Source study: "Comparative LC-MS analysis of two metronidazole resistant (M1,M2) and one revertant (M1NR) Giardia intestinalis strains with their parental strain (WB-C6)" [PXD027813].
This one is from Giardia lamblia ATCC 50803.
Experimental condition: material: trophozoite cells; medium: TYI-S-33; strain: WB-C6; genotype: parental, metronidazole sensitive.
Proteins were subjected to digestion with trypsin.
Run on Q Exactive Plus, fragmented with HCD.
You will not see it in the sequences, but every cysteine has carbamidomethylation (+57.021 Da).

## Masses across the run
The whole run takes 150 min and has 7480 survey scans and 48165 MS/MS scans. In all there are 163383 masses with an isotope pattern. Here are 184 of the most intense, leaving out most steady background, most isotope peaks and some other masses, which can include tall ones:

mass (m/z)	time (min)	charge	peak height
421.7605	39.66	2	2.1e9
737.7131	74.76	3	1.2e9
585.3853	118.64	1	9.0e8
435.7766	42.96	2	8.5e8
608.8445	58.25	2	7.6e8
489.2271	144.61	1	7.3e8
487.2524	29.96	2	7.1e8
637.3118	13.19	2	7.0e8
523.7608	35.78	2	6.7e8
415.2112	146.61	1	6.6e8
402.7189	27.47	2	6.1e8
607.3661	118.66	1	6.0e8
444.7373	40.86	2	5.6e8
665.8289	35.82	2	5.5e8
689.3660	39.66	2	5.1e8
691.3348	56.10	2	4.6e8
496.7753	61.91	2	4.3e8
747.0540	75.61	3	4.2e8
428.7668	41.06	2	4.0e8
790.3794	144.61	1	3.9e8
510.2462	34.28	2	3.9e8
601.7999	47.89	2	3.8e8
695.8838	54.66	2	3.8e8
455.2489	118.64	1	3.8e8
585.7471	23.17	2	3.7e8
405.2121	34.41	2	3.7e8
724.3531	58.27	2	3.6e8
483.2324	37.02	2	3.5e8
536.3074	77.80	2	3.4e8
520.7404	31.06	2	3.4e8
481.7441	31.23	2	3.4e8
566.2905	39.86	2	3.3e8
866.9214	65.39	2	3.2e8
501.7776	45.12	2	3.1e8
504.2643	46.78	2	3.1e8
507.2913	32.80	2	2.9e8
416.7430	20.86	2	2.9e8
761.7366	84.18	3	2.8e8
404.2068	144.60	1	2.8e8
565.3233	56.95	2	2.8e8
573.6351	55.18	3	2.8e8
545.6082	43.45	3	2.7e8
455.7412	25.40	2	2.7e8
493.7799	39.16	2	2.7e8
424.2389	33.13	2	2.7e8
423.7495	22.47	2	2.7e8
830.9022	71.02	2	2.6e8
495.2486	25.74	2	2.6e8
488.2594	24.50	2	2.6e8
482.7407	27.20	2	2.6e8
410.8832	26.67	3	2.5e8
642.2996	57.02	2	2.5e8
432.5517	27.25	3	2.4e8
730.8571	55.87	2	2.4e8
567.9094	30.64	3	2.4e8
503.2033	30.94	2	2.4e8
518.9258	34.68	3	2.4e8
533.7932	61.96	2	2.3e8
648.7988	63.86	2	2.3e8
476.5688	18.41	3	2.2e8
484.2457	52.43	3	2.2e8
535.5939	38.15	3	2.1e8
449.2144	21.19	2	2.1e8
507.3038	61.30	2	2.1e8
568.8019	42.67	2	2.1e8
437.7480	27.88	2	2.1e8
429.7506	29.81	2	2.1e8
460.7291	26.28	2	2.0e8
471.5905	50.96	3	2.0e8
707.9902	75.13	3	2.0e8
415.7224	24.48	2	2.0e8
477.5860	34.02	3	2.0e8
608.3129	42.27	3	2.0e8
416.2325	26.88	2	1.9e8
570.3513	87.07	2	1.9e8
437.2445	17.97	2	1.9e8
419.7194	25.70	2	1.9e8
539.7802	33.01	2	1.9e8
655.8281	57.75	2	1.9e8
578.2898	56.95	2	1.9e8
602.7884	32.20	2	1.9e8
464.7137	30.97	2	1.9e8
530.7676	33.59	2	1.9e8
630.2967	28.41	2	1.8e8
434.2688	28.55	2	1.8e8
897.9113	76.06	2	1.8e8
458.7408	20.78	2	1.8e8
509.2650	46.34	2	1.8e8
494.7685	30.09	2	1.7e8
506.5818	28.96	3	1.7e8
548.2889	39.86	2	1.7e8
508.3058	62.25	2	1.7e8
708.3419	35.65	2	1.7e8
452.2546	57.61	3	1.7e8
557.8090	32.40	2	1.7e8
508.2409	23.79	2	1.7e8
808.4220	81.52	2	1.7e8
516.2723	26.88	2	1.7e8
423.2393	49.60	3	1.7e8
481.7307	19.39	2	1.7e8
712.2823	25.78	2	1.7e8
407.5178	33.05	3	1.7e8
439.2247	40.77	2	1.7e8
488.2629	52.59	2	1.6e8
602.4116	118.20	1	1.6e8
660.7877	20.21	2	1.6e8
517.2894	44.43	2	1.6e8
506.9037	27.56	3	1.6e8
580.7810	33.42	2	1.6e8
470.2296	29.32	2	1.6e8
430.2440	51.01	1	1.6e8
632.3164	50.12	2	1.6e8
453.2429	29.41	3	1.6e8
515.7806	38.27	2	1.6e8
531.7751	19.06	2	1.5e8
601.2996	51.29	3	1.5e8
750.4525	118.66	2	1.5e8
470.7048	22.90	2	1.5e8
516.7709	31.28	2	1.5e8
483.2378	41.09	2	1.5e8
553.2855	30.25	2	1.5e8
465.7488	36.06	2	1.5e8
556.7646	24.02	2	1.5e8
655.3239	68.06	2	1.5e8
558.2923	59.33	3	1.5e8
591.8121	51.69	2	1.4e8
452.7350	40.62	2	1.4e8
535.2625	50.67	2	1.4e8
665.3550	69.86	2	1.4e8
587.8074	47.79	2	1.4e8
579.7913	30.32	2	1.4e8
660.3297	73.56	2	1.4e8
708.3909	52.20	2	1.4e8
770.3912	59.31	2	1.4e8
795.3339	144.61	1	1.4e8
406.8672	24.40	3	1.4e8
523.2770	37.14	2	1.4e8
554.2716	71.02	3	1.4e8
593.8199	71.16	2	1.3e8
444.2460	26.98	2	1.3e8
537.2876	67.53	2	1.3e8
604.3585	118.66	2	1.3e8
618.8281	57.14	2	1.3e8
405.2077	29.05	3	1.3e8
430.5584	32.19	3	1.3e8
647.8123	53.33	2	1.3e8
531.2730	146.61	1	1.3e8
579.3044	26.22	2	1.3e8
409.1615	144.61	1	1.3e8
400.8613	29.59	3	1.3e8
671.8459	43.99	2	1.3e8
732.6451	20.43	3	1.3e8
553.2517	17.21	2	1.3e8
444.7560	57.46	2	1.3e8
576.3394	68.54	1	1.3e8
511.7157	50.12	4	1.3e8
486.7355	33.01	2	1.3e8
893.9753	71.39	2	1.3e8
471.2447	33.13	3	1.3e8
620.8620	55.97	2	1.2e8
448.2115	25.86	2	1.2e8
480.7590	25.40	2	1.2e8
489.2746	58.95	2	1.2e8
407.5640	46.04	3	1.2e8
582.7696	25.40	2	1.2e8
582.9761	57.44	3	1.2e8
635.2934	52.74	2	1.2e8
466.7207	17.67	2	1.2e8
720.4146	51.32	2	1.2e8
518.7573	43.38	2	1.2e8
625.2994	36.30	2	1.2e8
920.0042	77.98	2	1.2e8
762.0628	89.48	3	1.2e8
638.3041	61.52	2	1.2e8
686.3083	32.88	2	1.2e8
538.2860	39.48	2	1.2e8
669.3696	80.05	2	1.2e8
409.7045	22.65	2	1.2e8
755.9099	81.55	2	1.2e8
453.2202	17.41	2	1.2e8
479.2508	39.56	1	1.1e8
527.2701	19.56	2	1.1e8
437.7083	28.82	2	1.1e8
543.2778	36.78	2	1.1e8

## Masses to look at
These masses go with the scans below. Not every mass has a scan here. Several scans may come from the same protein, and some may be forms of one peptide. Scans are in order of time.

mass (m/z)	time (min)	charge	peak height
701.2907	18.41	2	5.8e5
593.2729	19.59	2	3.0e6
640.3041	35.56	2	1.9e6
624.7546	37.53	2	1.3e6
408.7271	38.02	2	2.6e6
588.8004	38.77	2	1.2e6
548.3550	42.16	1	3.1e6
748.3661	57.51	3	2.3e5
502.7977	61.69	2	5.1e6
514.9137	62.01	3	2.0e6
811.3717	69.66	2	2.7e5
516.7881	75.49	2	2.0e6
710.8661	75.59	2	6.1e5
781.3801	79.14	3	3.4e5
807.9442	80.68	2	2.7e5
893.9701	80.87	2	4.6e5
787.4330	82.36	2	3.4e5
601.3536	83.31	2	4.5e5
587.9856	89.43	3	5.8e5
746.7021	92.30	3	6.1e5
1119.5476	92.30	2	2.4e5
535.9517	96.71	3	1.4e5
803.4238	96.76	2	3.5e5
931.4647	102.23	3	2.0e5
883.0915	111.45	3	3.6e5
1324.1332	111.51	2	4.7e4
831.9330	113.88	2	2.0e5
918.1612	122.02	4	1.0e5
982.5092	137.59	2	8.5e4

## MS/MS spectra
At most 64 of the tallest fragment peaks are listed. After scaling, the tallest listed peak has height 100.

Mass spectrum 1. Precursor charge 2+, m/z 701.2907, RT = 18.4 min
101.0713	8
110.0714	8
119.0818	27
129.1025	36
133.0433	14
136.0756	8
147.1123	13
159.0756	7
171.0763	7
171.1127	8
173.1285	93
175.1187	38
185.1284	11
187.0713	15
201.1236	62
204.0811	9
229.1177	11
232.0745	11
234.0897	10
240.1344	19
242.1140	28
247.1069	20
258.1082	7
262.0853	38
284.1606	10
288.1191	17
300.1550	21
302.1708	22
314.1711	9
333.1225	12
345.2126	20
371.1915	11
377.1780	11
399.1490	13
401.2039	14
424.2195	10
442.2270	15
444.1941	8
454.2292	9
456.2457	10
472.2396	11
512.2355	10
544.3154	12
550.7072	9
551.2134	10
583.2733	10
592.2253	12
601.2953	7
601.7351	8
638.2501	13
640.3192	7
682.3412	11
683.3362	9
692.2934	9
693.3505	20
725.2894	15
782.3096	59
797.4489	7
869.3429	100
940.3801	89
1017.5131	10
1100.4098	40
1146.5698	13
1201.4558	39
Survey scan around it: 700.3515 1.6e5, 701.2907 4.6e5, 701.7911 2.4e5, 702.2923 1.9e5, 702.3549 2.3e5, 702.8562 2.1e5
Candidate: SITCASGSCTSDR
Chance of being right: 99%
Matched peaks: 869.3429 = y8, 173.1285 = a2, 940.3801 = y9, 201.1236 = b2, 782.3096 = y7, 1100.4098 = y10, 1201.4558 = y11, 262.0853 = internal TC, 175.1187 = y1, 302.1708 = b3, 725.2894 = y6, 133.0433 = imm C(cam), 638.2501 = y5, 592.2253 = y11-H2O^2+, 333.1225 = internal TCA, 232.0745 = internal CA, 377.1780 = y3, 551.2134 = y10^2+ M+1, 284.1606 = b3-H2O, 234.0897 = internal TC-CO, 204.0811 = internal CA-CO, 550.7072 = y10^2+, 444.1941 = b4-H2O, 159.0756 = internal AS

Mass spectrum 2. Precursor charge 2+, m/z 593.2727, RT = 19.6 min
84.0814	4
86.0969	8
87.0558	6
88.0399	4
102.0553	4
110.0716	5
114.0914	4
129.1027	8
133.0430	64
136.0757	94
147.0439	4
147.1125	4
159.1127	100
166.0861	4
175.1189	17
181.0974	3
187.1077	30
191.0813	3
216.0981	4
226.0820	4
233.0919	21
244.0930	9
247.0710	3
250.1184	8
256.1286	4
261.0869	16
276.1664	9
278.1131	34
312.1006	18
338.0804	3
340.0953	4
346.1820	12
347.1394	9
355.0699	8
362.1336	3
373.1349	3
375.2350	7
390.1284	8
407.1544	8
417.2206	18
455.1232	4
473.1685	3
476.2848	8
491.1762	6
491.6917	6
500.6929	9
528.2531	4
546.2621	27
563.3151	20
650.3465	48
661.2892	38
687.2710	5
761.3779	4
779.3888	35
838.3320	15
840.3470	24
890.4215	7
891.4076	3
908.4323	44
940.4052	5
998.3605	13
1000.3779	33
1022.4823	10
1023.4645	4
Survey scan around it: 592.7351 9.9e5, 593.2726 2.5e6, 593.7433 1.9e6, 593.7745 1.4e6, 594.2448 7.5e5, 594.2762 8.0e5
Candidate: YNEESSTVTR
Chance of being right: 99%
Matched peaks: 136.0757 = imm Y, 650.3465 = y6, 908.4323 = y8, 779.3888 = y7, 278.1131 = b2, 563.3151 = y5, 175.1189 = y1, 261.0869 = b2-NH3, 1022.4823 = y9, 276.1664 = y2, 476.2848 = y4, 390.1284 = b3-NH3, 407.1544 = b3, 250.1184 = a2, 375.2350 = y3, 890.4215 = y8-H2O, 87.0558 = imm N, 102.0553 = imm E, 761.3779 = y7-H2O, 373.1349 = internal NEE, 891.4076 = y8-NH3

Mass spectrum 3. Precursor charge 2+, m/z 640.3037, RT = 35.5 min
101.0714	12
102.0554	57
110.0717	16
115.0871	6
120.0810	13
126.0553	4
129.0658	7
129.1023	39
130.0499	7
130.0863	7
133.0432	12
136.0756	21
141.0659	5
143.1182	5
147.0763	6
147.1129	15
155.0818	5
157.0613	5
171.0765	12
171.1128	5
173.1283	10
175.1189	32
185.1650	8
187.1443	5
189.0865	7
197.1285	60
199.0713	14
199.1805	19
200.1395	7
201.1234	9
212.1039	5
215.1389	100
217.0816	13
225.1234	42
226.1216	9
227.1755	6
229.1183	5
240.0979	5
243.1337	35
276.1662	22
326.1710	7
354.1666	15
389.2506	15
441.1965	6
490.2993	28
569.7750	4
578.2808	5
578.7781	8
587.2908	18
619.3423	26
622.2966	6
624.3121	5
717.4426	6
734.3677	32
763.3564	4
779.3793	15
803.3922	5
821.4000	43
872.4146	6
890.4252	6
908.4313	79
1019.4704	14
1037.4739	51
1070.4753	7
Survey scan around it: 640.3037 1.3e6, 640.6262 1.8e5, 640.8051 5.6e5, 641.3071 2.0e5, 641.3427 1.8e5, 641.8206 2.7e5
Candidate: ELESSDETLTR
Chance of being right: 99%
Matched peaks: 215.1389 = a2, 908.4313 = y8, 102.0554 = a1, 1037.4739 = y9, 821.4000 = y7, 225.1234 = b2-H2O, 243.1337 = b2, 734.3677 = y6, 175.1189 = y1, 490.2993 = y4, 619.3423 = y5, 276.1662 = y2, 389.2506 = y3, 354.1666 = b3-H2O, 1019.4704 = y9-H2O, 199.0713 = internal ES-H2O, 217.0816 = internal ES, 189.0865 = internal ES-CO, 441.1965 = b4-H2O, 890.4252 = y8-H2O, 803.3922 = y7-H2O

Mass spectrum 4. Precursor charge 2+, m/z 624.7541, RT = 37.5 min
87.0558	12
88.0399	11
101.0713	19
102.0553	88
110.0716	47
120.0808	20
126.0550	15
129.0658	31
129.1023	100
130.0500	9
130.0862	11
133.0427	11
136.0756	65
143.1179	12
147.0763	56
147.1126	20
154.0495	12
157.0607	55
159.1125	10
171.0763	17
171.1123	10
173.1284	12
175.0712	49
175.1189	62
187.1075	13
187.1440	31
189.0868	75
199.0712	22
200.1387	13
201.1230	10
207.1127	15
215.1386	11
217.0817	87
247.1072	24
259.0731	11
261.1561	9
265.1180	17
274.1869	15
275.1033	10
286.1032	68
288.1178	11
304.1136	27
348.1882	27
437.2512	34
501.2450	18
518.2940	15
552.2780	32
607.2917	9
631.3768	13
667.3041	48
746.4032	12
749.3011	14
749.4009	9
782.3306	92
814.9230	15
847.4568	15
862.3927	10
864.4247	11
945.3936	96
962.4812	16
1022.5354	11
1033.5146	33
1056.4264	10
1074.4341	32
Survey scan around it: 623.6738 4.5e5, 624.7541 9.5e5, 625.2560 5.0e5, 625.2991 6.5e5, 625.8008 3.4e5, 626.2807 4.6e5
Candidate: SSEYDDDYVR
Chance of being right: 99%
Matched peaks: 945.3936 = y7, 782.3306 = y6, 102.0553 = imm E, 286.1032 = b3-H2O, 136.0756 = imm Y, 175.1189 = y1, 147.0763 = a2, 157.0607 = b2-H2O, 175.0712 = b2, 667.3041 = y5, 437.2512 = y3, 1074.4341 = y8, 552.2780 = y4, 304.1136 = b3, 274.1869 = y2, 88.0399 = imm D, 1056.4264 = y8-H2O
Looks chimeric with: SEADTDLGISNK (2+), giving 147.1126 = y1, 217.0817 = b2, 261.1561 = y2, 288.1178 = b3, 348.1882 = y3, 518.2940 = y5, 631.3768 = y6, 746.4032 = y7, 847.4568 = y8, 962.4812 = y9, 1033.5146 = y10

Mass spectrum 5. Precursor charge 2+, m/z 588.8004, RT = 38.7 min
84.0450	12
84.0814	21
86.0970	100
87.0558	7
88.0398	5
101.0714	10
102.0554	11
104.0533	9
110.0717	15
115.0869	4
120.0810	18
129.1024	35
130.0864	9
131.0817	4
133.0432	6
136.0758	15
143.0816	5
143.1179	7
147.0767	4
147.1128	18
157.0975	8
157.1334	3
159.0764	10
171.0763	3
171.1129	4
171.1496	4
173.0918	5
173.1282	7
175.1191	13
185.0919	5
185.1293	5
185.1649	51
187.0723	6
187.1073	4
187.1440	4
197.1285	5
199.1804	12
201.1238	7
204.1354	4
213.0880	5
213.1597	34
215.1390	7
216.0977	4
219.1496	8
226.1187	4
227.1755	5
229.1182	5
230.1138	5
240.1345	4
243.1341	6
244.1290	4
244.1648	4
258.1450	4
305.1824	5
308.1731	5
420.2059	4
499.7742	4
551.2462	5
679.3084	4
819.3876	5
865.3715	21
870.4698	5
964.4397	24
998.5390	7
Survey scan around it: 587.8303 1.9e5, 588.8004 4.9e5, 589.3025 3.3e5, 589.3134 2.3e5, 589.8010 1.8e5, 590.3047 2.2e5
Candidate: LVVGEQMDSAK
Chance of being right: 99%
Matched peaks: 86.0970 = imm L/I, 185.1649 = a2, 129.1024 = y1-H2O, 213.1597 = b2, 964.4397 = y9, 865.3715 = y8, 84.0814 = imm K-NH3, 147.1128 = y1, 84.0450 = imm E-H2O, 102.0554 = imm E, 101.0714 = imm Q, 159.0764 = internal SA, 130.0864 = y1-NH3, 104.0533 = imm M, 157.0975 = internal VG, 201.1238 = y2-NH3, 187.0723 = internal GE, 88.0398 = imm D, 305.1824 = y3, 551.2462 = y5, 679.3084 = y6, 420.2059 = y4, 131.0817 = internal SA-CO

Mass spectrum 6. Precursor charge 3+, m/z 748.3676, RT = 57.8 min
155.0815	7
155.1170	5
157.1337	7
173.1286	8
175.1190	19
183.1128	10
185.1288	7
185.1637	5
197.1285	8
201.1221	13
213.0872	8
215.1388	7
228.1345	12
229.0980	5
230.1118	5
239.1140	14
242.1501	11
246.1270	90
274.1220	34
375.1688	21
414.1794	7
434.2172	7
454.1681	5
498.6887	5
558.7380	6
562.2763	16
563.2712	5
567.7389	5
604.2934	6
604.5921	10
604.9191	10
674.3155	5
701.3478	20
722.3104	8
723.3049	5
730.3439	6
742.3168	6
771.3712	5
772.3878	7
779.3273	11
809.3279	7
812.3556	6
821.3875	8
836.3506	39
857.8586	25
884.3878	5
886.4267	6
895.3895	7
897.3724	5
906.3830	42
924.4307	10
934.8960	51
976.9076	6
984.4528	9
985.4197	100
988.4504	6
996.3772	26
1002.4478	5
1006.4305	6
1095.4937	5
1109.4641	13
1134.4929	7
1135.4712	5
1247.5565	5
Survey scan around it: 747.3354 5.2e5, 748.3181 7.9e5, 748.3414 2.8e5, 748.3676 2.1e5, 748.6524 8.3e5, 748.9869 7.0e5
Candidate: LGALSGHEVDGTAFNAPPGSTDK selected as M+2
Chance of being right: 60%
Matched peaks: 701.3478 = y7, 242.1501 = b3, 772.3878 = y8, 886.4267 = y9, 730.3439 = y15-NH3^2+, 604.2934 = y6

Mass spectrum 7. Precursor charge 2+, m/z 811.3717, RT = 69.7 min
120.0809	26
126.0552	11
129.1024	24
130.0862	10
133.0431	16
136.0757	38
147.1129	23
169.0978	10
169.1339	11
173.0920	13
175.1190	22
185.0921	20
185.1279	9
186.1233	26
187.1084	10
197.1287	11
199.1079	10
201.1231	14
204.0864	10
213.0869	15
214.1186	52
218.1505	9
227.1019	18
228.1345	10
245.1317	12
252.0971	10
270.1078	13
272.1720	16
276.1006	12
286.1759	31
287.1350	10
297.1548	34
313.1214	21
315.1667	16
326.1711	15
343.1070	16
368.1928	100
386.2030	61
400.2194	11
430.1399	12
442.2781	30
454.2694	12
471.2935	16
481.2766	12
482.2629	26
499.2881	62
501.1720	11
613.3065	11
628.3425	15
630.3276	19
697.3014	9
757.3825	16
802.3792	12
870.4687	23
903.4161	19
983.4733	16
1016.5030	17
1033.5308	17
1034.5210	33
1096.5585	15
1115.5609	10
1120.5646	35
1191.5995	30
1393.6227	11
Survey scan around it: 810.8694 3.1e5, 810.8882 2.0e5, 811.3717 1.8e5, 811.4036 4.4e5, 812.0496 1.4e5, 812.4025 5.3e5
Candidate: DPGCASYLEADGLPR selected as M+1
Chance of being right: 99%
Matched peaks: 136.0757 = imm Y, 1120.5646 = y10, 442.2781 = y4, 1191.5995 = y11, 870.4687 = y8, 175.1190 = y1, 185.0921 = a2, 1033.5308 = y9, 1016.5030 = y9-NH3, 757.3825 = y7, 133.0431 = imm C(cam), 272.1720 = y2, 213.0869 = b2, 628.3425 = y6, 270.1078 = b3, 430.1399 = b4, 501.1720 = b5, 252.0971 = b3-H2O

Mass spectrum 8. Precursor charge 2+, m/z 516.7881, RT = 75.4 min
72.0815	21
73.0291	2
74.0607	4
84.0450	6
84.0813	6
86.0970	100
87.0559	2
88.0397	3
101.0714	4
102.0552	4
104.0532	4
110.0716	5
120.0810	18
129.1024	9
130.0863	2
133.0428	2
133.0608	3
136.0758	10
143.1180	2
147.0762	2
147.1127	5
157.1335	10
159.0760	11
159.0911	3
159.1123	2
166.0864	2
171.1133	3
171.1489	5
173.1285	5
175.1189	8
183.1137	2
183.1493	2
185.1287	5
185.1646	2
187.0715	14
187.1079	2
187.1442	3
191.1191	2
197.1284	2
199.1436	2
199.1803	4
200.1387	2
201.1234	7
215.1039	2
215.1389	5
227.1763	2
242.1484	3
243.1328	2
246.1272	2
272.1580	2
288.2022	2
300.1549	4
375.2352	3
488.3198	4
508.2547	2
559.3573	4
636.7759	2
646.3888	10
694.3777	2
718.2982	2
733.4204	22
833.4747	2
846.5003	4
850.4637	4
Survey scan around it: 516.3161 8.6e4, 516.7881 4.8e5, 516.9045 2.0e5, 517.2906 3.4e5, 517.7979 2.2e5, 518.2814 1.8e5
Candidate: DALSSALSLR
Chance of being right: 99%
Matched peaks: 86.0970 = imm L/I, 733.4204 = y7, 187.0715 = b2, 159.0760 = a2, 157.1335 = internal AL-CO, 646.3888 = y6, 175.1189 = y1, 201.1234 = internal LS, 185.1287 = internal AL, 173.1285 = internal LS-CO, 300.1549 = b3, 488.3198 = y4, 846.5003 = y8, 559.3573 = y5, 375.2352 = y3, 88.0397 = a1, 272.1580 = a3, 183.1137 = internal LS-H2O, 288.2022 = y2

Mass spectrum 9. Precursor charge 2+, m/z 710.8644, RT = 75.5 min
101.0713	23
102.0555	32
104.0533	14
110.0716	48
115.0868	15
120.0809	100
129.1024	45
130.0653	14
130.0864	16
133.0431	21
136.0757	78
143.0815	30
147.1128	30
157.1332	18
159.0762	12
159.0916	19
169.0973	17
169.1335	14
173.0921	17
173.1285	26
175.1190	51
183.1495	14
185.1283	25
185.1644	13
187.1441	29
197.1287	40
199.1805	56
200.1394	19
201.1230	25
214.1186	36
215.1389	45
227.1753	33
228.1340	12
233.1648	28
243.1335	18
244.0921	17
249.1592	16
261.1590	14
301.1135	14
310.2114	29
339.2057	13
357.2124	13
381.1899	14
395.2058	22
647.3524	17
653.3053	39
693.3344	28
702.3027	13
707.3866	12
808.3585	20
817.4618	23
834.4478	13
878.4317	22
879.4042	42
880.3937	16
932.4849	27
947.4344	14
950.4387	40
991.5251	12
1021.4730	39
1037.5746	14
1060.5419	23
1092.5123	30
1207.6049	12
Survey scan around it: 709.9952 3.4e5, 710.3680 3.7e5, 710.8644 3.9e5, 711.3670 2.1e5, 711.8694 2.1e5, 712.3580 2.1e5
Candidate: ITLAAAADALCSSR selected as M+1
Chance of being right: 90%
Matched peaks: 175.1190 = y1, 215.1389 = b2, 879.4042 = y8, 197.1287 = b2-H2O, 950.4387 = y9, 1021.4730 = y10, 214.1186 = internal AAA, 1092.5123 = y11, 310.2114 = b3-H2O, 187.1441 = a2, 693.3344 = y6, 133.0431 = imm C(cam), 808.3585 = y7, 357.2124 = internal TLAA

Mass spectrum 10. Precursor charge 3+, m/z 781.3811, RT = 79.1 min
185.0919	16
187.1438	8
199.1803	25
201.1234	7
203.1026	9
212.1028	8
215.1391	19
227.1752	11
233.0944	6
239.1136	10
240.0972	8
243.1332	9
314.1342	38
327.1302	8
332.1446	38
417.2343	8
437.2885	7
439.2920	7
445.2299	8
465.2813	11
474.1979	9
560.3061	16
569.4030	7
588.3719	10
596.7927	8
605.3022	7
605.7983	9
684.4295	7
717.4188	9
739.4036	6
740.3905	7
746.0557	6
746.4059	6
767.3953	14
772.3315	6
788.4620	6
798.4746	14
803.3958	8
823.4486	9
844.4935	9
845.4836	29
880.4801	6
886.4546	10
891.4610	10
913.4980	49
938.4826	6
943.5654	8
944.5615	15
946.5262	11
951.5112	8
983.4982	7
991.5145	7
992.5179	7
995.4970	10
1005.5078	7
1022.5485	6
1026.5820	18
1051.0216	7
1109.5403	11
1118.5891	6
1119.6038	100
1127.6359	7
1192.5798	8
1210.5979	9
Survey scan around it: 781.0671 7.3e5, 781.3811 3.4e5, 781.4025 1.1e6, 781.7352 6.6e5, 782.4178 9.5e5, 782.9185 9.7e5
Candidate: EQSFLSEGVDSNTTGAEGSLLAK selected as M+2
Chance of being right: 90%
Matched peaks: 845.4836 = y9, 946.5262 = y10, 588.3719 = y6, 474.1979 = b4-H2O, 717.4188 = y7, 240.0972 = b2-H2O, 327.1302 = b3-H2O, 201.1234 = y2-NH3, 605.3022 = b5, 788.4620 = y8

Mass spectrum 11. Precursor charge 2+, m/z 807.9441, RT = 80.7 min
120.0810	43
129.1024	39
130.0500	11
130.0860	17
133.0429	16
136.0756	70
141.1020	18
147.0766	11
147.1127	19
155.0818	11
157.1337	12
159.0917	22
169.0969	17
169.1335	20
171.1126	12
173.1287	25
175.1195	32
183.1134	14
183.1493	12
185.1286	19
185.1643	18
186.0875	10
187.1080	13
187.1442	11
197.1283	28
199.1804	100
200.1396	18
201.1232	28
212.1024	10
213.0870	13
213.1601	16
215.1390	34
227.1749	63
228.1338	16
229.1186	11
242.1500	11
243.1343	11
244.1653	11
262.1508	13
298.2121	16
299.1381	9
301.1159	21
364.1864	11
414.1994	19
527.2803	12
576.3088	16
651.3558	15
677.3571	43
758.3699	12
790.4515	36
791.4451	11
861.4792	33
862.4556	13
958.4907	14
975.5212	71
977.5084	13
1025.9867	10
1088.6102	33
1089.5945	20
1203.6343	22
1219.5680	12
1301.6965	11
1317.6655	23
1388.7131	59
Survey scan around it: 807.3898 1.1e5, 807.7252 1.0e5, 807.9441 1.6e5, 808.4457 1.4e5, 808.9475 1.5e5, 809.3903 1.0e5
Candidate: IIANDLNALTNSISR
Chance of being right: 99%
Matched peaks: 199.1804 = a2, 975.5212 = y9, 227.1749 = b2, 1388.7131 = y13, 677.3571 = y6, 215.1390 = internal LT, 1088.6102 = y10, 861.4792 = y8, 175.1195 = y1, 201.1232 = internal SI, 197.1283 = internal LT-H2O, 173.1287 = internal SI-CO, 1317.6655 = y12, 1203.6343 = y11, 301.1159 = internal AND, 185.1286 = internal IA, 414.1994 = internal IAND, 200.1396 = internal LN-CO, 228.1338 = internal LN, 298.2121 = b3, 576.3088 = y5, 958.4907 = y9-NH3, 183.1134 = internal SI-H2O, 262.1508 = y2, 527.2803 = b5, 157.1337 = internal IA-CO, 187.1442 = internal LT-CO, 229.1186 = internal DL, 186.0875 = internal AN

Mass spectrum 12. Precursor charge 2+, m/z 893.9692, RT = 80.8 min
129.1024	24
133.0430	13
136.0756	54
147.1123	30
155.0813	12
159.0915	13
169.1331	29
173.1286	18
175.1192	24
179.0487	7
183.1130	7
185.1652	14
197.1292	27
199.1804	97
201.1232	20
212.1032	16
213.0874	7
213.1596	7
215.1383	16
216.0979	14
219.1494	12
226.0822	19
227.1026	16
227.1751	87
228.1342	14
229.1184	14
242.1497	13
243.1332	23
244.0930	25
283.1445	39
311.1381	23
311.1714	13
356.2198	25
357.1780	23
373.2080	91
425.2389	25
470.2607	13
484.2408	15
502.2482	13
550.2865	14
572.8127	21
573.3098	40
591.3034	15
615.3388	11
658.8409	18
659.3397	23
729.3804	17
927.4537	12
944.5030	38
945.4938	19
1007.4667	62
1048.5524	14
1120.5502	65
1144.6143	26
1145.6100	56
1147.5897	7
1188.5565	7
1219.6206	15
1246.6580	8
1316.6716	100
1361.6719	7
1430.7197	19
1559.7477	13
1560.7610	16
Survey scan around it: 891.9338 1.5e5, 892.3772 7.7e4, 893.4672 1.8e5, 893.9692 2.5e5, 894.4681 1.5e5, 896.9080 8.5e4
Candidate: LLENPVIDYNLEPEK selected as M+1
Chance of being right: 99%
Matched peaks: 1316.6716 = y11, 199.1804 = a2, 373.2080 = y3, 227.1751 = b2, 1120.5502 = y9, 1007.4667 = y8, 136.0756 = imm Y, 147.1123 = y1, 169.1331 = internal PV-CO, 197.1292 = internal PV, 356.2198 = b3, 425.2389 = internal PVID, 244.0930 = internal EN, 129.1024 = y1-H2O, 243.1332 = internal LE, 357.1780 = internal LEN, 659.3397 = y11^2+ M+1, 201.1232 = internal ID-CO, 1430.7197 = y12, 226.0822 = internal EN-H2O, 658.8409 = y11^2+, 729.3804 = y6, 1560.7610 = y13 M+1, 212.1032 = internal NP, 215.1383 = internal LE-CO, 227.1026 = internal EP, 1219.6206 = y10, 484.2408 = y4-H2O, 185.1652 = internal VI-CO, 229.1184 = internal ID, 550.2865 = b5-NH3, 216.0979 = internal EN-CO, 228.1342 = internal NL, 470.2607 = b4, 502.2482 = y4, 311.1714 = internal NPV, 1559.7477 = y13, 615.3388 = y5, 213.1596 = internal VI

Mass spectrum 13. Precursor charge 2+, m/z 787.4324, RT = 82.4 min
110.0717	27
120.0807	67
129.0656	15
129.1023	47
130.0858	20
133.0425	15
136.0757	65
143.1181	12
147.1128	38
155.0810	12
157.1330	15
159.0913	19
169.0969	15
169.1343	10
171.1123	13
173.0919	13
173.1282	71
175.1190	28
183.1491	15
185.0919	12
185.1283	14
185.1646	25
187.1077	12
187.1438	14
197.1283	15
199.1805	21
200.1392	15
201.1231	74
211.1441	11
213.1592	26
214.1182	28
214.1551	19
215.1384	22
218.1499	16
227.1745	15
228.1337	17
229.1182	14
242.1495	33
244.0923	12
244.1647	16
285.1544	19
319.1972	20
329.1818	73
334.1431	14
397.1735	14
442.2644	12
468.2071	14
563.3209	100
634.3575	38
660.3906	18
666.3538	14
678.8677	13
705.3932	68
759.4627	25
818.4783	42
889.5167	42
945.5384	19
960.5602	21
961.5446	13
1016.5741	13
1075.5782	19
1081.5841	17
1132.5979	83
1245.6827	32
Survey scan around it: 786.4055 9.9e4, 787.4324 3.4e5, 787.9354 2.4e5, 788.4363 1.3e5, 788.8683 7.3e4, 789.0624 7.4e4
Candidate: SLQLGDAAIAAPFTAK
Chance of being right: 99%
Matched peaks: 563.3209 = y5, 1132.5979 = y12, 201.1231 = b2, 329.1818 = b3, 173.1282 = a2, 705.3932 = y7, 120.0807 = imm F, 129.1023 = y1-H2O, 889.5167 = y9, 818.4783 = y8, 634.3575 = y6, 147.1128 = y1, 242.1495 = internal LQ, 1245.6827 = y13, 960.5602 = y10, 130.0858 = y1-NH3, 319.1972 = y3, 214.1551 = internal LQ-CO, 1075.5782 = y11, 218.1499 = y2, 157.1330 = internal AI-CO, 169.0969 = internal AP, 200.1392 = y2-H2O, 185.1283 = internal AI, 173.0919 = internal TA, 171.1123 = internal LG, 678.8677 = y14-NH3^2+, 244.0923 = internal GDA, 442.2644 = b4, 155.0810 = internal TA-H2O, 143.1181 = internal LG-CO

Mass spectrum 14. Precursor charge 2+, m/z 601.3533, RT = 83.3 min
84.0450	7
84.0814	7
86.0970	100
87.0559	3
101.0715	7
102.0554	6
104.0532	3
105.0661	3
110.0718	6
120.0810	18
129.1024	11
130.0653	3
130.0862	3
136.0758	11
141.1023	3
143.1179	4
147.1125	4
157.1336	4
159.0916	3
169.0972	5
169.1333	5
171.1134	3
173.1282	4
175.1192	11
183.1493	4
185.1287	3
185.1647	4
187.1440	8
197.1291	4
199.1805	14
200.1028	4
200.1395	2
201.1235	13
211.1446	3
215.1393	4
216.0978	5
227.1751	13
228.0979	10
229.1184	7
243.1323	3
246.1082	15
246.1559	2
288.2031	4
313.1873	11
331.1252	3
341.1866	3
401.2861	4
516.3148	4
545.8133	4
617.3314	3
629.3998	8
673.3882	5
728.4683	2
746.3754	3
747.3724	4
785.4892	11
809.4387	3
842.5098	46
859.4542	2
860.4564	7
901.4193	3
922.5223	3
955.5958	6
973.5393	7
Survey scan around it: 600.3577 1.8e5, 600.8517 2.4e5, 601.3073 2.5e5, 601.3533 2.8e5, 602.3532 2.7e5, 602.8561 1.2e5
Candidate: SGTIGGVLDIIR selected as M+1
Chance of being right: 99%
Matched peaks: 86.0970 = imm L/I, 842.5098 = y8, 246.1082 = b3, 199.1805 = internal II-CO, 227.1751 = internal II, 201.1235 = internal LD-CO, 175.1192 = y1, 785.4892 = y7, 228.0979 = b3-H2O, 187.1440 = internal TI-CO, 629.3998 = y5, 229.1184 = internal LD, 955.5958 = y9, 197.1291 = internal TI-H2O, 401.2861 = y3, 215.1393 = internal TI, 288.2031 = y2, 516.3148 = y4, 143.1179 = internal IG-CO, 341.1866 = b4-H2O, 171.1134 = internal IG, 728.4683 = y6

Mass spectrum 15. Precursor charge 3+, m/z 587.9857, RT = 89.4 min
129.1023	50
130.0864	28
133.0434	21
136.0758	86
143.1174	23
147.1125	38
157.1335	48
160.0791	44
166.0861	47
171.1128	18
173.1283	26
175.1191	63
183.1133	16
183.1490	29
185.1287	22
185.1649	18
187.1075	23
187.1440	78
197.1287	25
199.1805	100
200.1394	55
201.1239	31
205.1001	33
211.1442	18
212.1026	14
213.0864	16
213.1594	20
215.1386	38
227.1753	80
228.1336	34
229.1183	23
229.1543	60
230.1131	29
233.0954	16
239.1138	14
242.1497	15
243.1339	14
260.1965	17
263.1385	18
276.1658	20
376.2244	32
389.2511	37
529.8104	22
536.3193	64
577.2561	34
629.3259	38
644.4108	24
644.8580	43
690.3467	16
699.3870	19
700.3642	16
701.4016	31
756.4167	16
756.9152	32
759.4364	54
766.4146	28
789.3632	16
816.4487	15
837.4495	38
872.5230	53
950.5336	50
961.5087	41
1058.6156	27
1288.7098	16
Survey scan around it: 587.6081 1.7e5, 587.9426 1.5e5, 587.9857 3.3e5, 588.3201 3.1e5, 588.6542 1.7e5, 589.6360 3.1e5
Candidate: MTQLTESVIDEVLKR
Chance of being right: 99%
Matched peaks: 175.1191 = y1, 200.1394 = y3-NH3^2+, 759.4364 = y6, 872.5230 = y7, 644.8580 = y11^2+, 205.1001 = a2, 756.9152 = y13-NH3^2+, 701.4016 = y12^2+, 1058.6156 = y9, 644.4108 = y5, 529.8104 = y9^2+, 1288.7098 = y11, 233.0954 = b2
Looks chimeric with: LLIATELFTR (2+), giving 227.1753 = b2, 276.1658 = y2, 536.3193 = y4, 766.4146 = y6, 837.4495 = y7, 950.5336 = y8

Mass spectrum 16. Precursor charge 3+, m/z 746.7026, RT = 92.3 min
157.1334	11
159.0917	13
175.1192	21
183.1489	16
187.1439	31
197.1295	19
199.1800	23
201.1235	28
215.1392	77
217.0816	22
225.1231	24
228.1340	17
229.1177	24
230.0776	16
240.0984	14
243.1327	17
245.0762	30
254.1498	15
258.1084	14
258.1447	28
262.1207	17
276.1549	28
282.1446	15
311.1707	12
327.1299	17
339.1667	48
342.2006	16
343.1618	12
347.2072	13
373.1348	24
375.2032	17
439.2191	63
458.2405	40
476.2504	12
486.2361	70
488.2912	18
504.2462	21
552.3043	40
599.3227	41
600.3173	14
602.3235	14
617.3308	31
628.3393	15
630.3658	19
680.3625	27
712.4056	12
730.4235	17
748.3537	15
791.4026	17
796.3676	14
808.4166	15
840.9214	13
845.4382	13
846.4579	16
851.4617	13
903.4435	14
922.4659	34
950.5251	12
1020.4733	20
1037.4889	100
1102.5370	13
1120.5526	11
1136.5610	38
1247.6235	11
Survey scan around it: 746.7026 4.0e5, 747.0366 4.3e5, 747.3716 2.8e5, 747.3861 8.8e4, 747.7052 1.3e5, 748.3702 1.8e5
Candidate: ELGGFLLDEQVDNQQLYEK
Chance of being right: 99%
Matched peaks: 1037.4889 = y8, 215.1392 = a2, 486.2361 = b5-H2O, 439.2191 = y3, 339.1667 = b4-H2O, 599.3227 = b6-H2O, 552.3043 = y4, 1136.5610 = y9, 922.4659 = y7, 617.3308 = b6, 245.0762 = internal DE, 276.1549 = y2, 258.1447 = y2-H2O, 201.1235 = internal LD-CO, 680.3625 = y5, 229.1177 = internal LD, 225.1231 = b2-H2O, 373.1348 = internal DEQ, 217.0816 = internal DE-CO, 504.2462 = b5, 1020.4733 = y8-NH3, 375.2032 = internal LGGF, 262.1207 = internal GGF, 791.4026 = y6-NH3, 243.1327 = b2, 228.1340 = internal QV, 730.4235 = b7, 342.2006 = internal LLD, 230.0776 = internal DN, 282.1446 = b3-H2O, 808.4166 = y6, 258.1084 = internal EQ, 240.0984 = internal EQ-H2O, 1102.5370 = b10, 845.4382 = b8, 476.2504 = a5, 712.4056 = b7-H2O, 343.1618 = internal QVD

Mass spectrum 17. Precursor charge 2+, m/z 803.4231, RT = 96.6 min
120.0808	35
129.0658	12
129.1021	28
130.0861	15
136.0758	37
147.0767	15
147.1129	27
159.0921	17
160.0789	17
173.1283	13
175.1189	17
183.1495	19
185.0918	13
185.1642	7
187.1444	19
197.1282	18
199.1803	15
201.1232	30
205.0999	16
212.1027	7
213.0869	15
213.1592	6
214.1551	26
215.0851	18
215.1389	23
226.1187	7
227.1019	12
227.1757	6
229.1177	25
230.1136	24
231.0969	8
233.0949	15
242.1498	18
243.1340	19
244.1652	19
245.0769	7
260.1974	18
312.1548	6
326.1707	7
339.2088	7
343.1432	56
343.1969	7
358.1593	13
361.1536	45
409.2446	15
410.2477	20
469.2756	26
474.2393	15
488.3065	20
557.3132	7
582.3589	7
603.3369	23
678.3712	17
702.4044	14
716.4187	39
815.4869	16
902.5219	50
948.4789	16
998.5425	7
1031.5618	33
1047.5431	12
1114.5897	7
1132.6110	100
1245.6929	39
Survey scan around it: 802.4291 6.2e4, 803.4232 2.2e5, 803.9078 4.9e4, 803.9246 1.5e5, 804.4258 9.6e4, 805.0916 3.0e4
Against scan 15, the neutral mass is about 156.10 Da lighter. Recurring here: scan 15's b2. Shifted by that mass: that scan's y5 to 488.3065 (y4 here), y6 to 603.3369 (y5 here), y7 to 716.4187 (y6 here), y9 to 902.5219 (y8 here), y11 to 1132.6110 (y10 here).
Candidate: MTQLTESVIDEVLK
Chance of being right: 99%
Matched peaks: 1132.6110 = y10, 343.1432 = b3-H2O, 902.5219 = y8, 361.1536 = b3, 1245.6929 = y11, 716.4187 = y6, 1031.5618 = y9, 201.1232 = internal ID-CO, 129.1021 = y1-H2O, 147.1129 = y1, 214.1551 = internal QL-CO, 229.1177 = internal ID, 230.1136 = internal TQ, 603.3369 = y5, 215.1389 = internal LT, 488.3065 = y4, 187.1444 = internal LT-CO, 197.1282 = internal LT-H2O, 215.0851 = b2-H2O, 242.1498 = internal QL, 260.1974 = y2, 678.3712 = y12-H2O^2+, 205.0999 = a2, 815.4869 = y7, 474.2393 = b4, 233.0949 = b2, 213.0869 = internal TE-H2O, 130.0861 = y1-NH3, 358.1593 = internal IDE, 231.0969 = internal TE, 245.0769 = internal DE, 212.1027 = internal TQ-H2O, 185.1642 = internal VI-CO, 343.1969 = internal TQL, 1114.5897 = y10-H2O, 213.1592 = internal VI

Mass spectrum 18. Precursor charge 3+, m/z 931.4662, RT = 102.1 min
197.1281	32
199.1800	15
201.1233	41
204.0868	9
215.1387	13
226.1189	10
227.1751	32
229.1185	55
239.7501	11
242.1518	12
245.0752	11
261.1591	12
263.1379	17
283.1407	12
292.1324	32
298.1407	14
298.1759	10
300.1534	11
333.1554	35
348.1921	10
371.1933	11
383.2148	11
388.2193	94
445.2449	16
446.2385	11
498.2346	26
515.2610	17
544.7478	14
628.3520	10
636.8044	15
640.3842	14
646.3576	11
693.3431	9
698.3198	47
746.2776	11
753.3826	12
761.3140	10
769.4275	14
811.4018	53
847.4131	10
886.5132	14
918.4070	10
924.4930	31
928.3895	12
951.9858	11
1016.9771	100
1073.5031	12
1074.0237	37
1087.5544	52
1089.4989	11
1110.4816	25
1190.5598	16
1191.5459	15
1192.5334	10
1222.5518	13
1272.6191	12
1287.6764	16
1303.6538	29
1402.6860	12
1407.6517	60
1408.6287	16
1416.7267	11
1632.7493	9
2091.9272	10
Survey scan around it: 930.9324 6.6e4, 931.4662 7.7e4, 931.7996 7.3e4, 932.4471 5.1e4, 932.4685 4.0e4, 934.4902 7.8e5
Candidate: SIGQFIIPTDSTEDSIYILAEDHAR selected as M+1
Chance of being right: 90%
Matched peaks: 1016.9771 = y18^2+, 811.4018 = y7, 1087.5544 = y9, 698.3198 = y6, 201.1233 = b2, 333.1554 = internal GQF, 924.4930 = y8, 498.2346 = y4, 515.2610 = b5-H2O, 1287.6764 = y11, 1073.5031 = y19^2+, 1402.6860 = y12, 383.2148 = y3, 646.3576 = b6, 446.2385 = internal IGQF, 628.3520 = b6-H2O, 693.3431 = y12-NH3^2+

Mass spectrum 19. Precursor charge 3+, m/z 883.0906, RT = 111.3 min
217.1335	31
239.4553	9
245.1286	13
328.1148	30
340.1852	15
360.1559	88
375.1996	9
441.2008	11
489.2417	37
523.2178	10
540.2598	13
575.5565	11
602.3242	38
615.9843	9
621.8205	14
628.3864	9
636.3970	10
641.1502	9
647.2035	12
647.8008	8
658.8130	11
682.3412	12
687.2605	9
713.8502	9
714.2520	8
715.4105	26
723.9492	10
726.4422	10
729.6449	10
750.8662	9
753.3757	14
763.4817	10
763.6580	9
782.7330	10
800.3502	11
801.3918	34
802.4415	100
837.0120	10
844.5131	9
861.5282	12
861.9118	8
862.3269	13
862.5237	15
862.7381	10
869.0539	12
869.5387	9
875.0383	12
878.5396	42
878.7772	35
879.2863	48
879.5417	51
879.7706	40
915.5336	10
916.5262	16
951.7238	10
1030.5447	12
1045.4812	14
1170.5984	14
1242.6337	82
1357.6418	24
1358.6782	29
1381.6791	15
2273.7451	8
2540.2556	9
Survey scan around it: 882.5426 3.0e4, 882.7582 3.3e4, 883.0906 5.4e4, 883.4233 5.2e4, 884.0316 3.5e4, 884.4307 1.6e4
Candidate: INDPLEAEYPFDPDDISLLNAER selected as M+1
Chance of being right: 99%
Matched peaks: 802.4415 = y7, 360.1559 = internal PFD, 1242.6337 = y11, 602.3242 = y5, 489.2417 = y4, 801.3918 = y14^2+, 328.1148 = internal DPD, 715.4105 = y6, 1357.6418 = y12, 340.1852 = internal PLE, 621.8205 = y11^2+, 753.3757 = b7, 1045.4812 = b9, 245.1286 = y4^2+, 682.3412 = b6, 1030.5447 = y9, 441.2008 = internal PDDI, 523.2178 = internal YPFD, 915.5336 = y8, 375.1996 = y3, 687.2605 = internal PFDPDD

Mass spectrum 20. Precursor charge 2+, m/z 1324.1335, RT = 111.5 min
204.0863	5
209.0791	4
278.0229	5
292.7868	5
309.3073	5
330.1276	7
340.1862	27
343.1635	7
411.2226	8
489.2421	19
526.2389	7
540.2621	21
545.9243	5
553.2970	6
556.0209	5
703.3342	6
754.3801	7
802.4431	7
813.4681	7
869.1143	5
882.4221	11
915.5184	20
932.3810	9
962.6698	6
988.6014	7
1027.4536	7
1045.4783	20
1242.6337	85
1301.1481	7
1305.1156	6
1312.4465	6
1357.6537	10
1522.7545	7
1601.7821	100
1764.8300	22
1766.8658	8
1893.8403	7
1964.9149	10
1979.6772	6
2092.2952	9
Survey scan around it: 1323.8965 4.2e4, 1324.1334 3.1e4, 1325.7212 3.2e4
Candidate: INDPLEAEYPFDPDDISLLNAER selected as M+1
Chance of being right: 90%
Matched peaks: 1601.7821 = y14, 1242.6337 = y11, 340.1862 = internal PLE, 1764.8300 = y15, 540.2621 = internal PLEAE, 915.5184 = y8, 1045.4783 = b9, 489.2421 = y4, 882.4221 = b8, 1964.9149 = y17, 1357.6537 = y12, 411.2226 = internal PLEA, 802.4431 = y7, 330.1276 = internal EAE, 343.1635 = b3, 1027.4536 = b9-H2O, 553.2970 = b5, 703.3342 = internal PLEAEY

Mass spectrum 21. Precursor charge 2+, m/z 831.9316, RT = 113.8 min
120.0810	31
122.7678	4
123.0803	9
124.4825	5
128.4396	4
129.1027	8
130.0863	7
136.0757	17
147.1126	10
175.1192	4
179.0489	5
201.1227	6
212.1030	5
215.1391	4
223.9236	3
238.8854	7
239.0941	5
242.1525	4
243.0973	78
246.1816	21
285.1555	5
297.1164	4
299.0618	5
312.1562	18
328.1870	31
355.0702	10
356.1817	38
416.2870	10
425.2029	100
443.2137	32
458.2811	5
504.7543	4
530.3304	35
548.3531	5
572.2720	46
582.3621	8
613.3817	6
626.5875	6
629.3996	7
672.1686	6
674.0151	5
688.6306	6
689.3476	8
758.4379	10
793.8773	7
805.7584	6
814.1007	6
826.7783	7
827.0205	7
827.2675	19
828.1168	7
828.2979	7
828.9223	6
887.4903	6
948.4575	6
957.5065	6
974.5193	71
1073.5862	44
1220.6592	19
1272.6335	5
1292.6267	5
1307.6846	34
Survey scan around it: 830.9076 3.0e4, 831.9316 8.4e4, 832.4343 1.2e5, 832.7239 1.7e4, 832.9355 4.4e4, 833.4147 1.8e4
Candidate: [Acetyl]-AEISFVSEEVNGIVK
Chance of being right: 99%
Matched peaks: 425.2029 = b4-H2O, 243.0973 = b2, 974.5193 = y9, 572.2720 = b5-H2O, 1073.5862 = y10, 356.1817 = b3, 530.3304 = y5, 1307.6846 = y12, 443.2137 = b4, 328.1870 = a3, 120.0810 = imm F, 246.1816 = y2, 1220.6592 = y11, 147.1126 = y1, 758.4379 = y7, 416.2870 = y4, 689.3476 = b6, 129.1027 = y1-H2O, 629.3996 = y6, 130.0863 = y1-NH3, 887.4903 = y8, 201.1227 = internal IS, 285.1555 = internal NGI

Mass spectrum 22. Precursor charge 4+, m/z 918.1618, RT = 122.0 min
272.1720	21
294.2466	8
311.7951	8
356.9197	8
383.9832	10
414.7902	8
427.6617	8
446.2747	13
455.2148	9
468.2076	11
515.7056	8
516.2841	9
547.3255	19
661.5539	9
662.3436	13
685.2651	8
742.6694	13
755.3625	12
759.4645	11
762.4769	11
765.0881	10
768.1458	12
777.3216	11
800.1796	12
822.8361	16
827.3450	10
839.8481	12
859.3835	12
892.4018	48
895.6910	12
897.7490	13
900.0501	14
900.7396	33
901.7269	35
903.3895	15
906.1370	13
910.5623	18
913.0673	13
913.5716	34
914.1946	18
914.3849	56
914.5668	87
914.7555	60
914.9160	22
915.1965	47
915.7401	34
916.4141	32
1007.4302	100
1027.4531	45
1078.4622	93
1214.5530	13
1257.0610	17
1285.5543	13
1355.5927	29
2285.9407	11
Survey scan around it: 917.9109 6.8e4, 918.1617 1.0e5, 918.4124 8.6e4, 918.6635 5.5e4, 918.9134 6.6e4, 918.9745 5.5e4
Candidate: not identified

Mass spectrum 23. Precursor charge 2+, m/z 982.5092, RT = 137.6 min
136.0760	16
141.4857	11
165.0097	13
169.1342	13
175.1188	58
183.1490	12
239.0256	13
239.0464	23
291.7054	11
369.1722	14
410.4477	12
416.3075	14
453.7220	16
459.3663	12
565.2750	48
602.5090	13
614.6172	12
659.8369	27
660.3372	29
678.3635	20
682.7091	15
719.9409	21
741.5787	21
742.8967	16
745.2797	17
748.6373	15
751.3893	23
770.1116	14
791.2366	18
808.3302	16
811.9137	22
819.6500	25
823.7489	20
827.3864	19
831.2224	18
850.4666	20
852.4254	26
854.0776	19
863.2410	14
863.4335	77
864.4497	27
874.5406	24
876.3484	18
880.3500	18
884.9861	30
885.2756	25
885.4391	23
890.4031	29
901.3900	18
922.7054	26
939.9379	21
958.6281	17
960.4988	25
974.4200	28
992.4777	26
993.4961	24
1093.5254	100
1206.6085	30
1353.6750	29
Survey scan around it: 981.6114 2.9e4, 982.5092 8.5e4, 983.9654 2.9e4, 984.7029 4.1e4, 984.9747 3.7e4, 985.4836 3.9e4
Candidate: unassigned

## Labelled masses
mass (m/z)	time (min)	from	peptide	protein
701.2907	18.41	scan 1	SITCASGSCTSDR	Uncharacterized protein (A8BQ63)
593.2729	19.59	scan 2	YNEESSTVTR	DPP
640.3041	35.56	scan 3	ELESSDETLTR	Cation-transporting ATPase 2 (A8BAT6)
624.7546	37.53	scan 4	SSEYDDDYVR	DPP
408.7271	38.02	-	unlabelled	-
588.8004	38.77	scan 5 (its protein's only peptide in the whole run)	LVVGEQMDSAK	DNA-directed RNA polymerase subunit beta (E2RU19) (rests on one peptide)
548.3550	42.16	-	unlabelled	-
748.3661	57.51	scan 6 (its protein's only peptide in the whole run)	LGALSGHEVDGTAFNAPPGSTDK selected as M+2 (uncertain)	DNA-directed RNA polymerase subunit beta (E2RU19), if the peptide is right (rests on one peptide)
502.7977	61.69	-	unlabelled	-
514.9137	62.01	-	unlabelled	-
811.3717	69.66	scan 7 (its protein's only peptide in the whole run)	DPGCASYLEADGLPR selected as M+1	DNA-directed RNA polymerase subunit beta (E2RU19) (rests on one peptide)
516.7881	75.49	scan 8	DALSSALSLR	Uncharacterized protein (A8BQ63)
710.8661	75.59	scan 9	ITLAAAADALCSSR selected as M+1	Uncharacterized protein (A8BQ63)
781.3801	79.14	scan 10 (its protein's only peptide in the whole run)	EQSFLSEGVDSNTTGAEGSLLAK selected as M+2	DNA-directed RNA polymerase subunit beta (E2RU19) (rests on one peptide)
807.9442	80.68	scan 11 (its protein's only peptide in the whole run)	IIANDLNALTNSISR	WD40 repeat protein (A8BFI8) (rests on one peptide)
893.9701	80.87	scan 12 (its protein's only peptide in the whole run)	LLENPVIDYNLEPEK selected as M+1	WD40 repeat protein (A8BFI8) (rests on one peptide)
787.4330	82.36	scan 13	SLQLGDAAIAAPFTAK	Cation-transporting ATPase 2 (A8BAT6)
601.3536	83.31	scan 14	SGTIGGVLDIIR selected as M+1	Cation-transporting ATPase 2 (A8BAT6)
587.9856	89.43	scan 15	MTQLTESVIDEVLKR	Tctex-1 family protein (A8BVK4)
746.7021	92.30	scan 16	ELGGFLLDEQVDNQQLYEK	DPP
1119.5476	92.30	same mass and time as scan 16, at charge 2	ELGGFLLDEQVDNQQLYEK	DPP
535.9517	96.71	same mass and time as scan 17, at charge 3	MTQLTESVIDEVLK	Tctex-1 family protein (A8BVK4)
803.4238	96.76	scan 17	MTQLTESVIDEVLK	Tctex-1 family protein (A8BVK4)
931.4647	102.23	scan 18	SIGQFIIPTDSTEDSIYILAEDHAR selected as M+1	DPP
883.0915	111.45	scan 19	INDPLEAEYPFDPDDISLLNAER selected as M+1	DPP
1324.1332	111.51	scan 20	INDPLEAEYPFDPDDISLLNAER selected as M+1	DPP
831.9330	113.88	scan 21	[Acetyl]-AEISFVSEEVNGIVK	Tctex-1 family protein (A8BVK4)
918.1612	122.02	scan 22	unlabelled	-
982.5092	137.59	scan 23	unlabelled	-

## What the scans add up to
- Scans 1, 8 and 9: 3 peptides of Uncharacterized protein (GL50803_005809, A8BQ63). These scans cover residues 181-194, 226-235 and 751-763 of its 823 residues.
- Scans 2, 4, 16, 18, 19 and 20: 5 peptides of Dipeptidyl-peptidase 4 (DPP, Q95WU5). These scans cover residues 62-84, 217-226, 380-404, 410-419 and 666-684 of its 761 residues.
- Scans 3, 13 and 14: 3 peptides of Cation-transporting ATPase 2 (GL50803_0092246, A8BAT6). These scans cover residues 790-800 and 1115-1142 of its 1366 residues.
- Scans 5, 7 and 10: 3 peptides of DNA-directed RNA polymerase subunit beta (GL50803_0017448, E2RU19). These scans cover residues 316-326, 933-947 and 1005-1027 of its 1293 residues. Scan 6 may belong here too.
- Scans 11 and 12: 2 peptides of WD40 repeat protein (GL50803_0094653, A8BFI8). These scans cover residues 393-407 and 634-648 of its 1172 residues.
- Scans 15, 17 and 21: 3 peptides of Tctex-1 family protein (GL50803_0013575, A8BVK4). These scans cover residues 2-16 and 33-47 of its 107 residues.